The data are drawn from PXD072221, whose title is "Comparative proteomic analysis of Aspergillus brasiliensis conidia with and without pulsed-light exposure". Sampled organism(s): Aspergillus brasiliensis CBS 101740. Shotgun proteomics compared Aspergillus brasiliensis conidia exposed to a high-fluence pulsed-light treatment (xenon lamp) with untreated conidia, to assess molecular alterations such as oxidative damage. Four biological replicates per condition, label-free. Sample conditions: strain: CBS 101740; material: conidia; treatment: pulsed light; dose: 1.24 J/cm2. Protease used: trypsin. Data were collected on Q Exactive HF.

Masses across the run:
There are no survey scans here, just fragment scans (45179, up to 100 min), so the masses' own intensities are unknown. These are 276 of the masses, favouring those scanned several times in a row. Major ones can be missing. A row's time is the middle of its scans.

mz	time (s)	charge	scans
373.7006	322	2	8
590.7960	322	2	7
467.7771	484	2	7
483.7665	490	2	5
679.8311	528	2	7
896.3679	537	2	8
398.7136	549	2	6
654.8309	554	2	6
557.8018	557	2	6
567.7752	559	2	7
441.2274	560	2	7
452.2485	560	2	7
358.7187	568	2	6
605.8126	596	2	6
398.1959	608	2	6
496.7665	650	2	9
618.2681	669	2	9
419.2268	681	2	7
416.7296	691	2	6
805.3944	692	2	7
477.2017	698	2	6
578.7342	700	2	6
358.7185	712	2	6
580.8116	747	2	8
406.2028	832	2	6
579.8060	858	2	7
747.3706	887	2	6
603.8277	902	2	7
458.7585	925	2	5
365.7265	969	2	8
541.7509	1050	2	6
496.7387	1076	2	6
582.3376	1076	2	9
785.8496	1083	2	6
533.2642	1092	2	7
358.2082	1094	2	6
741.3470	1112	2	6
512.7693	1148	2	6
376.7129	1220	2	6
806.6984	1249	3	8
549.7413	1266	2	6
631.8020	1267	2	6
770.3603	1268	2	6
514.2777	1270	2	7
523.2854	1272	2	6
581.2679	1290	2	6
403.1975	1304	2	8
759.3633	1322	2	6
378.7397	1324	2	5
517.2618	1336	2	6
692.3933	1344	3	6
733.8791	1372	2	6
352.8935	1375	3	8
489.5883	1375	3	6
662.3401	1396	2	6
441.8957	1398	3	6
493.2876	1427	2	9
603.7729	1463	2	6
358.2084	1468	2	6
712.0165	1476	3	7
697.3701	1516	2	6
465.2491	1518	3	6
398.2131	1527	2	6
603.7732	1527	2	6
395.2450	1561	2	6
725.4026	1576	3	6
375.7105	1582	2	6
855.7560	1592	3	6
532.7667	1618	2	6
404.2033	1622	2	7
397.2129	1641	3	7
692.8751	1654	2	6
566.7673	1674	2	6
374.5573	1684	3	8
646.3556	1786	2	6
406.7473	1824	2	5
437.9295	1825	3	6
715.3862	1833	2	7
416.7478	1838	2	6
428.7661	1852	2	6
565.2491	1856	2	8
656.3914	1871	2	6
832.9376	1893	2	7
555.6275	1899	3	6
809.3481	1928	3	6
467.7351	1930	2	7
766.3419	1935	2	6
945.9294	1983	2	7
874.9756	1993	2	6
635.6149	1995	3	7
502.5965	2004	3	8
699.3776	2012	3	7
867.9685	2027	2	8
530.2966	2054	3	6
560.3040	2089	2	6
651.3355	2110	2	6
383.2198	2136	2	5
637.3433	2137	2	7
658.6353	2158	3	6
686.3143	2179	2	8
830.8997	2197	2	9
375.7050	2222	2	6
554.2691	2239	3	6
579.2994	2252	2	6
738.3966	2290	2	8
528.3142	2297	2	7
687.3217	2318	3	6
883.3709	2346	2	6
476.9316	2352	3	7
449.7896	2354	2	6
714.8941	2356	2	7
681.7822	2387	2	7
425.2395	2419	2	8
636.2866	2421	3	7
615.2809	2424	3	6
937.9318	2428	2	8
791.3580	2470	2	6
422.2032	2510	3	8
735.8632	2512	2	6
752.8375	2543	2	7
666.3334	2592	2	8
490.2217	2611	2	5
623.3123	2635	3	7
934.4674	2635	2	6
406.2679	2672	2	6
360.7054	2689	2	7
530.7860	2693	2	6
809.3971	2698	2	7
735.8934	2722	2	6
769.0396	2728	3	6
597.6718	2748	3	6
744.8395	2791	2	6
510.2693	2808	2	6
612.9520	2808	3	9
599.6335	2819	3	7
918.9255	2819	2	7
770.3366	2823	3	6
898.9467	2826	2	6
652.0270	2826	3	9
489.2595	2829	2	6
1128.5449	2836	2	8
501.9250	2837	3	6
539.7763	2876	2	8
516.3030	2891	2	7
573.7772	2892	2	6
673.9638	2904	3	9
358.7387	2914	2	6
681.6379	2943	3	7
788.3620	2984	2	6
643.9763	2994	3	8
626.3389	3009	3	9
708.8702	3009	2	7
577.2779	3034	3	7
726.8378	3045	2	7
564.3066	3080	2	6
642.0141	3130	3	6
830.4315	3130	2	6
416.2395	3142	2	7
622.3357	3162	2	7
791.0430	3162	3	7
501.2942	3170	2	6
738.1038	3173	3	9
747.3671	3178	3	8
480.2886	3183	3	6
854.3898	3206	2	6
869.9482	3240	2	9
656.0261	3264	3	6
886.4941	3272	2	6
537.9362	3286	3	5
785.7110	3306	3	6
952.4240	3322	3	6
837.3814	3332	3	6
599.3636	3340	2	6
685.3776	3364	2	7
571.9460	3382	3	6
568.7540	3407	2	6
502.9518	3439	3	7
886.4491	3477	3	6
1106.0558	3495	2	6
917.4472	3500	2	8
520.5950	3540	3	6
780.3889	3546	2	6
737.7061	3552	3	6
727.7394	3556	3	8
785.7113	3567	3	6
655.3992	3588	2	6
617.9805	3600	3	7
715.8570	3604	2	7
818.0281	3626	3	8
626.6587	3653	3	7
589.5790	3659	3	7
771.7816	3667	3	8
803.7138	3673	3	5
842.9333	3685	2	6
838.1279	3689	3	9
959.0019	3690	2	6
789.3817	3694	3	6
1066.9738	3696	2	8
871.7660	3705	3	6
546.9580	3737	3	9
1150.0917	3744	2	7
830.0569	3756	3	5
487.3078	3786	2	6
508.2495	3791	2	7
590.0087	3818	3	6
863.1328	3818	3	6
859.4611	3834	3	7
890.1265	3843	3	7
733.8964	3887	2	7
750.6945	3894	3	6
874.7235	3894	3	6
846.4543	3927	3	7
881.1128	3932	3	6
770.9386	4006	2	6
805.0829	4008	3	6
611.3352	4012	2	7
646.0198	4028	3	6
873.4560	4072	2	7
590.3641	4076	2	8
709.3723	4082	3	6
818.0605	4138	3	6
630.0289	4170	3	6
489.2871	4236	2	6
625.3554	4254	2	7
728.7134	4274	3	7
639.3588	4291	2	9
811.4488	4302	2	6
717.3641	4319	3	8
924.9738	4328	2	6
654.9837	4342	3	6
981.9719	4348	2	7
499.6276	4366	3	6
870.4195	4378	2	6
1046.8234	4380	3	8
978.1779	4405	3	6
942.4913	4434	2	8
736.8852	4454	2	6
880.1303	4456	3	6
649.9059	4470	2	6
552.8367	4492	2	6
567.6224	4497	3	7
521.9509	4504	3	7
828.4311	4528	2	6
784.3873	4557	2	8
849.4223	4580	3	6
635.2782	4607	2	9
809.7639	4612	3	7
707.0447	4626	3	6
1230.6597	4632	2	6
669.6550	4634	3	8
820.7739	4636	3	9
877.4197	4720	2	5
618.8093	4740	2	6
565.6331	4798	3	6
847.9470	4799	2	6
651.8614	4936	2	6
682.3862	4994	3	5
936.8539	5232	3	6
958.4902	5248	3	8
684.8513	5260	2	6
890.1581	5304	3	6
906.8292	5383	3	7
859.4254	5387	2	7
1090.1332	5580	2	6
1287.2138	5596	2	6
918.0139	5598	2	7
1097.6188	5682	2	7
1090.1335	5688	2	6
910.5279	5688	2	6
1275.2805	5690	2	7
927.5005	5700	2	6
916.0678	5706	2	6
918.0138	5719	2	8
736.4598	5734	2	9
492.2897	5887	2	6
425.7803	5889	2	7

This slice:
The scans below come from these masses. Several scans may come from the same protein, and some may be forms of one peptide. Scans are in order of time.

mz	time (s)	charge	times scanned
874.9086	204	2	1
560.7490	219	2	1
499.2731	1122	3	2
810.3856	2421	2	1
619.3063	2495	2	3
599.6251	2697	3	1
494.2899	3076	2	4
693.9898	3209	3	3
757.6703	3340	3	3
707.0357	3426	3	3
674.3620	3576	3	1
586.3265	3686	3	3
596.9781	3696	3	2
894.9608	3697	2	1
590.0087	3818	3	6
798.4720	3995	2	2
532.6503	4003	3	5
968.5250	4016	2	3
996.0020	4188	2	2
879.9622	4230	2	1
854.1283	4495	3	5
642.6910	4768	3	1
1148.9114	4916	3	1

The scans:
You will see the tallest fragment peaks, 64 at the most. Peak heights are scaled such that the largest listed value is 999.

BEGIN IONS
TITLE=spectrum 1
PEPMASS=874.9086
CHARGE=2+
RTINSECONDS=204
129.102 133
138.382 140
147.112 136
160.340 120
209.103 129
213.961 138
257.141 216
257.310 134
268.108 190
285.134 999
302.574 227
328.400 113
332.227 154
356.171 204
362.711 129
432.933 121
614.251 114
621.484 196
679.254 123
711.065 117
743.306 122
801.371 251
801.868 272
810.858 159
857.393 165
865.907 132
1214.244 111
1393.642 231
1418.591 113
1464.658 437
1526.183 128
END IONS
Match: FHAEEEGSSKDAEGKK 0.90
Protein: Phosphoglycerate kinase (ASPBRDRAFT_121608, A0A1L9UQT3)
Peak labels: 147.112 -> y1, 332.227 -> y3, 1393.642 -> y13, 1464.658 -> y14, 801.371 -> y15(2+), 285.134 -> b2, 356.171 -> b3, 614.251 -> b5, 743.306 -> b6, 801.868 -> b15(2+), 129.102 -> y1-H2O, 257.141 -> a2, 865.907 -> precursor-H2O(2+), 209.103 -> internal HA

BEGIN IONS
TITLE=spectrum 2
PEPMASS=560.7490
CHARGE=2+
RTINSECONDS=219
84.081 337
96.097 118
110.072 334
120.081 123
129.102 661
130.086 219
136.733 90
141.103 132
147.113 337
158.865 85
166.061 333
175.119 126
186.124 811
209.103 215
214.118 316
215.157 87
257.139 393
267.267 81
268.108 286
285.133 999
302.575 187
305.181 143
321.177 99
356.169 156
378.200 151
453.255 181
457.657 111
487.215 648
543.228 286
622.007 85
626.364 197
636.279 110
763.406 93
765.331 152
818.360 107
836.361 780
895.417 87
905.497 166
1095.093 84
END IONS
Compared with scan 1, this peptide measures about 628.32 Da lighter. The peaks in common include that scan's b2, b3 and y1. Shifted by that mass, divided by the ion's charge: that scan's y13 to 765.331 (y7 here), y15(2+) to 487.215 (y9(2+) here).
Match: FHAEEEGSSK 0.99
Protein: Phosphoglycerate kinase (ASPBRDRAFT_121608, A0A1L9UQT3)
Peak labels: 147.113 -> y1, 321.177 -> y3, 378.200 -> y4, 636.279 -> y6, 765.331 -> y7, 836.361 -> y8, 487.215 -> y9(2+), 285.133 -> b2, 356.169 -> b3, 129.102 -> y1-H2O, 130.086 -> y1-NH3, 818.360 -> y8-H2O, 257.139 -> a2, 209.103 -> internal HA, 84.081 -> Imm-K-NH3, 110.072 -> Imm-H, 120.081 -> Imm-F

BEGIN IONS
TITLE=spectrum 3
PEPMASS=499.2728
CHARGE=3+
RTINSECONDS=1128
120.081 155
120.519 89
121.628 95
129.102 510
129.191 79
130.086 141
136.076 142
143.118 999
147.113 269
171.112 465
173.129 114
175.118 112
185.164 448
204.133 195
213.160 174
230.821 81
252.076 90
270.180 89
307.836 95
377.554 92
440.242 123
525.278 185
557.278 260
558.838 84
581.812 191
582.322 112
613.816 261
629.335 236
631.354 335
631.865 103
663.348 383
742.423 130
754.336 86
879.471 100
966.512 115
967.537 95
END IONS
Match: AVVLM(ox)SHLGRPDGK 0.99
Protein: Phosphoglycerate kinase (ASPBRDRAFT_121608, A0A1L9UQT3)
Peak labels: 147.113 -> y1, 204.133 -> y2, 629.335 -> y6, 742.423 -> y7, 879.471 -> y8, 440.242 -> y8(2+), 966.512 -> y9, 557.278 -> y10(2+), 613.816 -> y11(2+), 663.348 -> y12(2+), 171.112 -> b2, 270.180 -> b3, 129.102 -> y1-H2O, 130.086 -> y1-NH3, 525.278 -> y10-CH4SO(2+), 631.354 -> y12-CH4SO(2+), 143.118 -> a2, 185.164 -> internal VL-CO, 213.160 -> internal VL

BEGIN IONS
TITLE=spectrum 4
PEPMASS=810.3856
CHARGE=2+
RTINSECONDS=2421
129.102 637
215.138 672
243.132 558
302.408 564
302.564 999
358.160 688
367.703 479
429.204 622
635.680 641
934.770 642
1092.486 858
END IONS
Match: LEDAVSAEESEELAK 0.90
Protein: Hemerythrin-like domain-containing protein (ASPBRDRAFT_193947, A0A1L9UUQ0)
Peak labels: 1092.486 -> y10, 243.132 -> b2, 358.160 -> b3, 429.204 -> b4, 129.102 -> y1-H2O, 215.138 -> a2

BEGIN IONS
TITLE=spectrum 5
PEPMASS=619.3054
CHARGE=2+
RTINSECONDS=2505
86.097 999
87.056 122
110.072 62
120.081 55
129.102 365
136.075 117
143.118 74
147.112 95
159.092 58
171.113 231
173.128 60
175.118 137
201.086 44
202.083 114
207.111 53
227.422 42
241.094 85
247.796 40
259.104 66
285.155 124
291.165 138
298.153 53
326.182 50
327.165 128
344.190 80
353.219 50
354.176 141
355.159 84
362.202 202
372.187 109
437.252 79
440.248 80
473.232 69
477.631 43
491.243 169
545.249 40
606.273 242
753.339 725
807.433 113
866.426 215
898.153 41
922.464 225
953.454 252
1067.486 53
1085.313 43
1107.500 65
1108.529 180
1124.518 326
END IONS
Match: IGNSLFDEAGSK 0.99
Protein: Phosphoglycerate kinase (ASPBRDRAFT_121608, A0A1L9UQT3)
Peak labels: 147.112 -> y1, 291.165 -> y3, 362.202 -> y4, 491.243 -> y5, 606.273 -> y6, 753.339 -> y7, 866.426 -> y8, 953.454 -> y9, 1124.518 -> y11, 171.113 -> b2, 285.155 -> b3, 372.187 -> b4, 129.102 -> y1-H2O, 344.190 -> y4-H2O, 473.232 -> y5-H2O, 1107.500 -> y11-NH3, 354.176 -> b4-H2O, 355.159 -> b4-NH3, 143.118 -> a2, 201.086 -> internal EA, 202.083 -> internal NS, 241.094 -> internal GNS-H2O, 259.104 -> internal GNS, 86.097 -> Imm-L/I, 87.056 -> Imm-N, 120.081 -> Imm-F

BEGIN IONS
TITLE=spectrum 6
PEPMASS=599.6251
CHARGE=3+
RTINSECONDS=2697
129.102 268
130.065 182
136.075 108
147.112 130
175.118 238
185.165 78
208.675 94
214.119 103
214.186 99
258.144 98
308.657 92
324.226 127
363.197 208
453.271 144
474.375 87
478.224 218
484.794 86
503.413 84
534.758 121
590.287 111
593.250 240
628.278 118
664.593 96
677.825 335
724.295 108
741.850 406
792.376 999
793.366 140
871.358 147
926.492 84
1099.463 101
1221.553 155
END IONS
Match: GGVTQVRVEFMDDTSR 0.99
Protein: 40S ribosomal protein S28 (ASPBRDRAFT_48680, A0A1L9U4Y6)
Peak labels: 175.118 -> y1, 363.197 -> y3, 478.224 -> y4, 593.250 -> y5, 724.295 -> y6, 871.358 -> y7, 1099.463 -> y9, 677.825 -> y11(2+), 741.850 -> y12(2+), 792.376 -> y13(2+), 214.119 -> b3, 926.492 -> b9, 258.144 -> internal GVT

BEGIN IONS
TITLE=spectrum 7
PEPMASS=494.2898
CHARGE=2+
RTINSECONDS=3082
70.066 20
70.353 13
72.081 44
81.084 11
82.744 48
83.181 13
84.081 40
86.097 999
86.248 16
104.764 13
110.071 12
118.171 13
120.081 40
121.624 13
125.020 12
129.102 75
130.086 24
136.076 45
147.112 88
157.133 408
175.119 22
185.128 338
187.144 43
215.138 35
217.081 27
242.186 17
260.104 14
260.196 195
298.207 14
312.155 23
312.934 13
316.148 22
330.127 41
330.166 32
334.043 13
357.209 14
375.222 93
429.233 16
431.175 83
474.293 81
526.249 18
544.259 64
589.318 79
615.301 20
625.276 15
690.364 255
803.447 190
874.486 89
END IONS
Match: LAITDVDLK 0.99
Protein: Phosphoglycerate kinase (ASPBRDRAFT_121608, A0A1L9UQT3)
Peak labels: 147.112 -> y1, 260.196 -> y2, 375.222 -> y3, 474.293 -> y4, 589.318 -> y5, 690.364 -> y6, 803.447 -> y7, 874.486 -> y8, 185.128 -> b2, 129.102 -> y1-H2O, 130.086 -> y1-NH3, 242.186 -> y2-H2O, 357.209 -> y3-H2O, 429.233 -> y8-NH3(2+), 157.133 -> a2, 187.144 -> internal IT-CO, 215.138 -> internal IT, 217.081 -> internal TD, 312.155 -> internal ITD-H2O, 316.148 -> internal TDV, 330.127 -> internal DVD, 330.166 -> internal ITD, 431.175 -> internal TDVD, 72.081 -> Imm-V, 84.081 -> Imm-K-NH3, 86.097 -> Imm-L/I

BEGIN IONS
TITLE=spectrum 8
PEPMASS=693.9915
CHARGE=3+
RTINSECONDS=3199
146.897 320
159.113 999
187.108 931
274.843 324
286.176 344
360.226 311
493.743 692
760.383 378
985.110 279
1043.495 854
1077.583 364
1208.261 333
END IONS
Match: SVVFTEDC(cam)VGPEAEEAVNK 0.90
Protein: Phosphoglycerate kinase (ASPBRDRAFT_121608, A0A1L9UQT3)
Peak labels: 360.226 -> y3, 760.383 -> y7, 493.743 -> y9(2+), 1043.495 -> y10, 187.108 -> b2, 286.176 -> b3, 159.113 -> a2

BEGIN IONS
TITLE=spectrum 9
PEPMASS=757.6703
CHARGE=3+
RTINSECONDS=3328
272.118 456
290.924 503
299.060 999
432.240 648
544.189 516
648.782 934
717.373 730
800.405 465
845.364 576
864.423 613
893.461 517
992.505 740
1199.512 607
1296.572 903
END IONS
Match: TGTATDEEGIPDGYM(ox)GLDVGEK 0.60
Protein: Phosphoglycerate kinase (ASPBRDRAFT_121608, A0A1L9UQT3), if the peptide is right
Peak labels: 432.240 -> y4, 717.373 -> y7, 864.423 -> y8, 1199.512 -> y11, 1296.572 -> y12, 648.782 -> y12(2+), 800.405 -> y8-CH4SO

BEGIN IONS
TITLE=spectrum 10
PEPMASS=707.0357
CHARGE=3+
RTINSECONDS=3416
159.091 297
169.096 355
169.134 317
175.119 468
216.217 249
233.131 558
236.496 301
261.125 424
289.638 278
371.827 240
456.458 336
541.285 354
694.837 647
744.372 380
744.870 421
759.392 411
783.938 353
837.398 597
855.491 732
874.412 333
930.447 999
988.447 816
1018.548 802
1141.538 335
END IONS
Match: KGLTALGDVYINDAFGTAHR 0.90
Protein: Phosphoglycerate kinase (ASPBRDRAFT_121608, A0A1L9UQT3)
Peak labels: 175.119 -> y1, 541.285 -> y5, 759.392 -> y7, 874.412 -> y8, 988.447 -> y9, 855.491 -> b9, 1018.548 -> b10, 169.096 -> b2-NH3

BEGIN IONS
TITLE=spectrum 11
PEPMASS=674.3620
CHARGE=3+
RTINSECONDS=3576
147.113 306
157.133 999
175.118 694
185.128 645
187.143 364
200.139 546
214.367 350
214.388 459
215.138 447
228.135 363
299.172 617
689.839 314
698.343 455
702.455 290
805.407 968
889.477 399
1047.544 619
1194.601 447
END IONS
Match: AINITLNSFGTELSKQER 0.90
Protein: V-type proton ATPase subunit (ASPBRDRAFT_203601, A0A1L9UW14)
Peak labels: 175.118 -> y1, 889.477 -> y7, 1047.544 -> y9, 1194.601 -> y10, 698.343 -> y12(2+), 805.407 -> y14(2+), 185.128 -> b2, 299.172 -> b3, 689.839 -> y12-NH3(2+), 157.133 -> a2, 187.143 -> internal IT-CO, 200.139 -> internal IN-CO, 215.138 -> internal IT, 228.135 -> internal IN

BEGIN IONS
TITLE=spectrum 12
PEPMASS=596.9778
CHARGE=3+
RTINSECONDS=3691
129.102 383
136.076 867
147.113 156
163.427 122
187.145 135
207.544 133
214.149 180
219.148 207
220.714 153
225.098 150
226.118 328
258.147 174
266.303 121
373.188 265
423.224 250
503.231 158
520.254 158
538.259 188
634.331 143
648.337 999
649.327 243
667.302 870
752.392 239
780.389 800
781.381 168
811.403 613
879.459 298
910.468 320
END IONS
Match: HSIAEELVVYPQFEK 0.99
Protein: Hemerythrin-like domain-containing protein (ASPBRDRAFT_193947, A0A1L9UUQ0)
Peak labels: 147.113 -> y1, 423.224 -> y3, 648.337 -> y5, 811.403 -> y6, 910.468 -> y7, 225.098 -> b2, 538.259 -> b5, 667.302 -> b6, 780.389 -> b7, 879.459 -> b8, 129.102 -> y1-H2O, 258.147 -> y2-H2O, 520.254 -> b5-H2O, 752.392 -> a7, 226.118 -> internal PQ, 373.188 -> internal PQF, 136.076 -> Imm-Y

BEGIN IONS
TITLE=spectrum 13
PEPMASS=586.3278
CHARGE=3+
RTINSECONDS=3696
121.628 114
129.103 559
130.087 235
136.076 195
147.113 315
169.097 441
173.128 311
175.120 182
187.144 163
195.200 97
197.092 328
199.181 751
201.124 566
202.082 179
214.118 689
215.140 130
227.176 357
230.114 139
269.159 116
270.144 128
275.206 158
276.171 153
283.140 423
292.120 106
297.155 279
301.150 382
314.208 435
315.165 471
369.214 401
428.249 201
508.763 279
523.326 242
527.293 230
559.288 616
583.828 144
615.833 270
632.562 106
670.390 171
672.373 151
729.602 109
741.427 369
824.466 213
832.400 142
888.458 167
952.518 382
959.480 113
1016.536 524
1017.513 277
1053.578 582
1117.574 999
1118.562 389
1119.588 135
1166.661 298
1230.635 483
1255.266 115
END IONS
Match: VNSLIITGAM(ox)AFTFKK 0.99
Protein: Phosphoglycerate kinase (ASPBRDRAFT_121608, A0A1L9UQT3)
Peak labels: 147.113 -> y1, 275.206 -> y2, 523.326 -> y4, 670.390 -> y5, 741.427 -> y6, 888.458 -> y7, 508.763 -> y9(2+), 1117.574 -> y10, 559.288 -> y10(2+), 1230.635 -> y11, 615.833 -> y11(2+), 672.373 -> y12(2+), 214.118 -> b2, 301.150 -> b3, 1016.536 -> b10, 129.103 -> y1-H2O, 130.087 -> y1-NH3, 824.466 -> y7-CH4SO, 952.518 -> y9-CH4SO, 1166.661 -> y11-CH4SO, 583.828 -> y11-CH4SO(2+), 197.092 -> b2-NH3, 283.140 -> b3-H2O, 173.128 -> internal SL-CO, 187.144 -> internal IT-CO, 199.181 -> internal LI-CO, 201.124 -> internal SL, 202.082 -> internal NS, 215.140 -> internal IT, 227.176 -> internal LI, 230.114 -> internal TGA, 276.171 -> internal FK, 297.155 -> internal NSL-H2O, 314.208 -> internal SLI, 315.165 -> internal NSL, 428.249 -> internal NSLI

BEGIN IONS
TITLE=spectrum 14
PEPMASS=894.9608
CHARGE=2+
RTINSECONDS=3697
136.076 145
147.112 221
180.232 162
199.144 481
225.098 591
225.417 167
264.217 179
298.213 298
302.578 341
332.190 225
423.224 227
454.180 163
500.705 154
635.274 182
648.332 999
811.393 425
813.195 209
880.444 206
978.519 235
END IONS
Same neutral mass as scan 12, at another charge and at about the same time. The peaks in common include that scan's b2, y1, y3, y5 and y6.
Match: HSIAEELVVYPQFEK 0.90
Protein: Hemerythrin-like domain-containing protein (ASPBRDRAFT_193947, A0A1L9UUQ0)
Peak labels: 147.112 -> y1, 423.224 -> y3, 648.332 -> y5, 811.393 -> y6, 225.098 -> b2, 978.519 -> b9, 199.144 -> internal VV, 136.076 -> Imm-Y

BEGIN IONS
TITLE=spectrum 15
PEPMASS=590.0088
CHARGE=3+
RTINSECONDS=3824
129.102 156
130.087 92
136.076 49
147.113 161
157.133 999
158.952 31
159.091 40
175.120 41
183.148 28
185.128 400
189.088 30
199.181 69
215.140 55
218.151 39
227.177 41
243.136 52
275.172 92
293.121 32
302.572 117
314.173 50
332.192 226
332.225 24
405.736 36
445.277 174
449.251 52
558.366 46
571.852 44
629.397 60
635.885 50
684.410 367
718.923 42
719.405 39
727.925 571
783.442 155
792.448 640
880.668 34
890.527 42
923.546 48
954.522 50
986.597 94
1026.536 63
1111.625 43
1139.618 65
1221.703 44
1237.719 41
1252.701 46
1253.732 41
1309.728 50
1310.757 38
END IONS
Match: ALESPQRPFLAILGGAK 0.99
Protein: Phosphoglycerate kinase (ASPBRDRAFT_121608, A0A1L9UQT3)
Peak labels: 147.113 -> y1, 218.151 -> y2, 275.172 -> y3, 332.192 -> y4, 445.277 -> y5, 558.366 -> y6, 629.397 -> y7, 986.597 -> y10, 571.852 -> y11(2+), 635.885 -> y12(2+), 684.410 -> y13(2+), 727.925 -> y14(2+), 792.448 -> y15(2+), 185.128 -> b2, 314.173 -> b3, 1026.536 -> b9, 1139.618 -> b10, 718.923 -> b13(2+), 129.102 -> y1-H2O, 130.087 -> y1-NH3, 1253.732 -> y12-NH3, 719.405 -> y14-NH3(2+), 783.442 -> y15-H2O(2+), 157.133 -> a2, 1111.625 -> a10, 199.181 -> internal IL-CO, 215.140 -> internal LE-CO, 227.177 -> internal IL, 243.136 -> internal LE

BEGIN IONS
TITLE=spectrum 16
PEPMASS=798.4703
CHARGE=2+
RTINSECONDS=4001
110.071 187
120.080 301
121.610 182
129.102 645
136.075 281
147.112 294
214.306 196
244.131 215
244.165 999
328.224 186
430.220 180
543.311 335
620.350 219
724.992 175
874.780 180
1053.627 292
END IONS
Match: VSDKIQLIDNLLPK 0.90
Protein: Phosphoglycerate kinase (ASPBRDRAFT_121608, A0A1L9UQT3)
Peak labels: 147.112 -> y1, 244.165 -> y2, 1053.627 -> y9, 543.311 -> b5, 620.350 -> b11(2+), 129.102 -> y1-H2O, 244.131 -> internal DK

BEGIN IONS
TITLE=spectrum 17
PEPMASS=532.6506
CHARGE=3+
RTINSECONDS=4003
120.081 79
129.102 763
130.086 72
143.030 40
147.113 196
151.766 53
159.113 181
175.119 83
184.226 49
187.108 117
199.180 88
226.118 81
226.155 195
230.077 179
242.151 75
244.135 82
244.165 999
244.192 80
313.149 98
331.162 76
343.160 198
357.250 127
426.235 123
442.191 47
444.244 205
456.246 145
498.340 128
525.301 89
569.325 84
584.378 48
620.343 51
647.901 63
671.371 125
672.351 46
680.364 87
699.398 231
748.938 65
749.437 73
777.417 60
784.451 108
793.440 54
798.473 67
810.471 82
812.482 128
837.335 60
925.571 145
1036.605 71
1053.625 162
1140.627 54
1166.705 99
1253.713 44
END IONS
The same neutral mass as scan 16, in a different charge state and at about the same time. Shared peaks include that scan's b11(2+), y1, y2 and y9.
Match: VSDKIQLIDNLLPK 0.99
Protein: Phosphoglycerate kinase (ASPBRDRAFT_121608, A0A1L9UQT3)
Peak labels: 147.113 -> y1, 244.165 -> y2, 357.250 -> y3, 584.378 -> y5, 699.398 -> y6, 812.482 -> y7, 925.571 -> y8, 1053.625 -> y9, 1166.705 -> y10, 647.901 -> y11(2+), 748.938 -> y13(2+), 187.108 -> b2, 671.371 -> b6, 784.451 -> b7, 620.343 -> b11(2+), 129.102 -> y1-H2O, 130.086 -> y1-NH3, 226.155 -> y2-H2O, 1036.605 -> y9-NH3, 525.301 -> b5-H2O, 159.113 -> a2, 798.473 -> precursor(2+), 230.077 -> internal DN, 242.151 -> internal IQ, 313.149 -> internal SDK-H2O, 331.162 -> internal SDK, 343.160 -> internal IDN, 444.244 -> internal SDKI, 456.246 -> internal LIDN, 749.437 -> y13(2+) M+1

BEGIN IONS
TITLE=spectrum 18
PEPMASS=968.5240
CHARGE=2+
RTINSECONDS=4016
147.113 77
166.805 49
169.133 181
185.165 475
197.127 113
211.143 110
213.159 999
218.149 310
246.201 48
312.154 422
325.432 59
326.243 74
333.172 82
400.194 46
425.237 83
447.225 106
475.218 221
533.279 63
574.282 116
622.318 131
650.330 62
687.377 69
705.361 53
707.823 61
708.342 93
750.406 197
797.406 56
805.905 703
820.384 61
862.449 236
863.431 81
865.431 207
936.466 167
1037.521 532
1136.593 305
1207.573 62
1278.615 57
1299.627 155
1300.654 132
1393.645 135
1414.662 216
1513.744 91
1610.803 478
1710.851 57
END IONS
Match: IVLPVDYVTADKFAADAK 0.99
Protein: Phosphoglycerate kinase (ASPBRDRAFT_121608, A0A1L9UQT3)
Peak labels: 147.113 -> y1, 218.149 -> y2, 333.172 -> y3, 622.318 -> y6, 750.406 -> y7, 865.431 -> y8, 936.466 -> y9, 1037.521 -> y10, 1136.593 -> y11, 650.330 -> y12(2+), 1414.662 -> y13, 1513.744 -> y14, 1610.803 -> y15, 805.905 -> y15(2+), 862.449 -> y16(2+), 213.159 -> b2, 326.243 -> b3, 185.165 -> a2, 169.133 -> internal PV-CO, 197.127 -> internal PV, 211.143 -> internal LP, 312.154 -> internal PVD, 425.237 -> internal LPVD, 475.218 -> internal PVDY, 574.282 -> internal PVDYV

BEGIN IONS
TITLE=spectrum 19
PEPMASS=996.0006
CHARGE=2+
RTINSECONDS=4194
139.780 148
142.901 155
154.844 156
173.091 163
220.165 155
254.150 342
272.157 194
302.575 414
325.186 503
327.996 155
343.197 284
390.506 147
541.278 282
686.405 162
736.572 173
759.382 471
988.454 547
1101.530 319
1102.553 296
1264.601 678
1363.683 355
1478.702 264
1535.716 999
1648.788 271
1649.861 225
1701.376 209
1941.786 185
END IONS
Against scan 10, the neutral mass is about 128.10 Da lighter. The peaks in common include that scan's y5, y7 and y9.
Match: GLTALGDVYINDAFGTAHR 0.99
Protein: Phosphoglycerate kinase (ASPBRDRAFT_121608, A0A1L9UQT3)
Peak labels: 541.278 -> y5, 759.382 -> y7, 988.454 -> y9, 1101.530 -> y10, 1264.601 -> y11, 1363.683 -> y12, 1478.702 -> y13, 1535.716 -> y14, 1648.788 -> y15, 272.157 -> b3, 343.197 -> b4, 254.150 -> b3-H2O, 325.186 -> b4-H2O, 173.091 -> internal TA

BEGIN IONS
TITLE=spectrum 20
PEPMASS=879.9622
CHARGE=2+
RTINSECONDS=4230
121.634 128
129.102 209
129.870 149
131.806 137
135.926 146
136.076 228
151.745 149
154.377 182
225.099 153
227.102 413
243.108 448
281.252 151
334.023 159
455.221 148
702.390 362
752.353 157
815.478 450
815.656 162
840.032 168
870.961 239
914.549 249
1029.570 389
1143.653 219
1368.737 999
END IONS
Match: no reliable match

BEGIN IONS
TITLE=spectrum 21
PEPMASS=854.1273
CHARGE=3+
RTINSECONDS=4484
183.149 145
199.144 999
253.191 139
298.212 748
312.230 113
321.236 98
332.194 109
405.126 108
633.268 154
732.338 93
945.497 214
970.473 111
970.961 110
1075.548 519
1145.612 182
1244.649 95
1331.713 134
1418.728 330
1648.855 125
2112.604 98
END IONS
Match: not identified

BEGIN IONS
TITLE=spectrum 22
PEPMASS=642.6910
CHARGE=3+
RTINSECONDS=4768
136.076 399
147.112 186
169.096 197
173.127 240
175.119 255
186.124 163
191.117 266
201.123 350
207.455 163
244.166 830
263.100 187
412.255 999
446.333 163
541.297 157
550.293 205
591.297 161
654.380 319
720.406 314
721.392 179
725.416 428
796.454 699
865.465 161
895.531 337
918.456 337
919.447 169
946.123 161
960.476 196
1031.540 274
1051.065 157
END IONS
Match: LKDVFDEAIVAALEPAPK 0.99
Protein: Uncharacterized protein (ASPBRDRAFT_51217, A0A1L9UUS1)
Peak labels: 147.112 -> y1, 244.166 -> y2, 412.255 -> y4, 541.297 -> y5, 654.380 -> y6, 725.416 -> y7, 796.454 -> y8, 895.531 -> y9, 918.456 -> b8, 1031.540 -> b9, 169.096 -> internal PA, 263.100 -> internal FD

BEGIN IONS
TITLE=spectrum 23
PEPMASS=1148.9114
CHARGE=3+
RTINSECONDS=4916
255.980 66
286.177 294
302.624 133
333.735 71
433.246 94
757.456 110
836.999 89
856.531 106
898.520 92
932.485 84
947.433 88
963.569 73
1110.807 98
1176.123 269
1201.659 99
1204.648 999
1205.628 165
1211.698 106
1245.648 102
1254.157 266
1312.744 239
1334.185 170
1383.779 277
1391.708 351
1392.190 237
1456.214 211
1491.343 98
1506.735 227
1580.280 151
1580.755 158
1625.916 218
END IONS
Match: SVVFTEDC(cam)VGPEAEEAVNKATGGQIVLLENLR 0.90
Protein: Phosphoglycerate kinase (ASPBRDRAFT_121608, A0A1L9UQT3)
Peak labels: 757.456 -> y6, 856.531 -> y7, 1211.698 -> y11, 1312.744 -> y12, 1383.779 -> y13, 1625.916 -> y15, 898.520 -> y17(2+), 1176.123 -> y22(2+), 1204.648 -> y23(2+), 1254.157 -> y24(2+), 1334.185 -> y25(2+), 1391.708 -> y26(2+), 1456.214 -> y27(2+), 1506.735 -> y28(2+), 1580.280 -> y29(2+), 286.177 -> b3, 433.246 -> b4, 1245.648 -> y24-NH3(2+), 1392.190 -> b27-H2O(2+)

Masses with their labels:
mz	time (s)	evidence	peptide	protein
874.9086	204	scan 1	FHAEEEGSSKDAEGKK	Phosphoglycerate kinase (A0A1L9UQT3)
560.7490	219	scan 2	FHAEEEGSSK	Phosphoglycerate kinase (A0A1L9UQT3)
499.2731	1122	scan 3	AVVLM(ox)SHLGRPDGK	Phosphoglycerate kinase (A0A1L9UQT3)
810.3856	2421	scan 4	LEDAVSAEESEELAK	Hemerythrin-like domain-containing protein (A0A1L9UUQ0)
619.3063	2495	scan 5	IGNSLFDEAGSK	Phosphoglycerate kinase (A0A1L9UQT3)
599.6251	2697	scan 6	GGVTQVRVEFMDDTSR	40S ribosomal protein S28 (A0A1L9U4Y6)
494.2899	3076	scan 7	LAITDVDLK	Phosphoglycerate kinase (A0A1L9UQT3)
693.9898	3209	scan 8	SVVFTEDC(cam)VGPEAEEAVNK	Phosphoglycerate kinase (A0A1L9UQT3)
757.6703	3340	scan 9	TGTATDEEGIPDGYM(ox)GLDVGEK (uncertain)	Phosphoglycerate kinase (A0A1L9UQT3), if the peptide is right
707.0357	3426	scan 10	KGLTALGDVYINDAFGTAHR	Phosphoglycerate kinase (A0A1L9UQT3)
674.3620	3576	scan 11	AINITLNSFGTELSKQER	V-type proton ATPase subunit (A0A1L9UW14)
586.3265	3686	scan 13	VNSLIITGAM(ox)AFTFKK	Phosphoglycerate kinase (A0A1L9UQT3)
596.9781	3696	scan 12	HSIAEELVVYPQFEK	Hemerythrin-like domain-containing protein (A0A1L9UUQ0)
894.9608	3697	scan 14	HSIAEELVVYPQFEK	Hemerythrin-like domain-containing protein (A0A1L9UUQ0)
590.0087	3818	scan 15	ALESPQRPFLAILGGAK	Phosphoglycerate kinase (A0A1L9UQT3)
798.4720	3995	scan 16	VSDKIQLIDNLLPK	Phosphoglycerate kinase (A0A1L9UQT3)
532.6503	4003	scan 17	VSDKIQLIDNLLPK	Phosphoglycerate kinase (A0A1L9UQT3)
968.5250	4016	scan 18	IVLPVDYVTADKFAADAK	Phosphoglycerate kinase (A0A1L9UQT3)
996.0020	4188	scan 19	GLTALGDVYINDAFGTAHR	Phosphoglycerate kinase (A0A1L9UQT3)
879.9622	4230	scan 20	unknown	-
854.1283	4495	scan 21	unknown	-
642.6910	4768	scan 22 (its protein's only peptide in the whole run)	LKDVFDEAIVAALEPAPK	Uncharacterized protein (A0A1L9UUS1) (rests on one peptide)
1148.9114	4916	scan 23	SVVFTEDC(cam)VGPEAEEAVNKATGGQIVLLENLR	Phosphoglycerate kinase (A0A1L9UQT3)

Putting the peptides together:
- Scans 1, 2, 3, 5, 7, 8, 10, 13, 15, 16, 17, 18, 19 and 23: 13 peptides of Phosphoglycerate kinase (ASPBRDRAFT_121608, A0A1L9UQT3). These scans cover residues 7-15, 58-71, 92-139, 152-171, 200-246, 253-264 and 280-297 of its 417 residues. Scan 9 may belong here too.
- Scans 4, 12 and 14: 2 peptides of Hemerythrin-like domain-containing protein (ASPBRDRAFT_193947, A0A1L9UUQ0). These scans cover residues 45-59 and 121-135 of its 191 residues.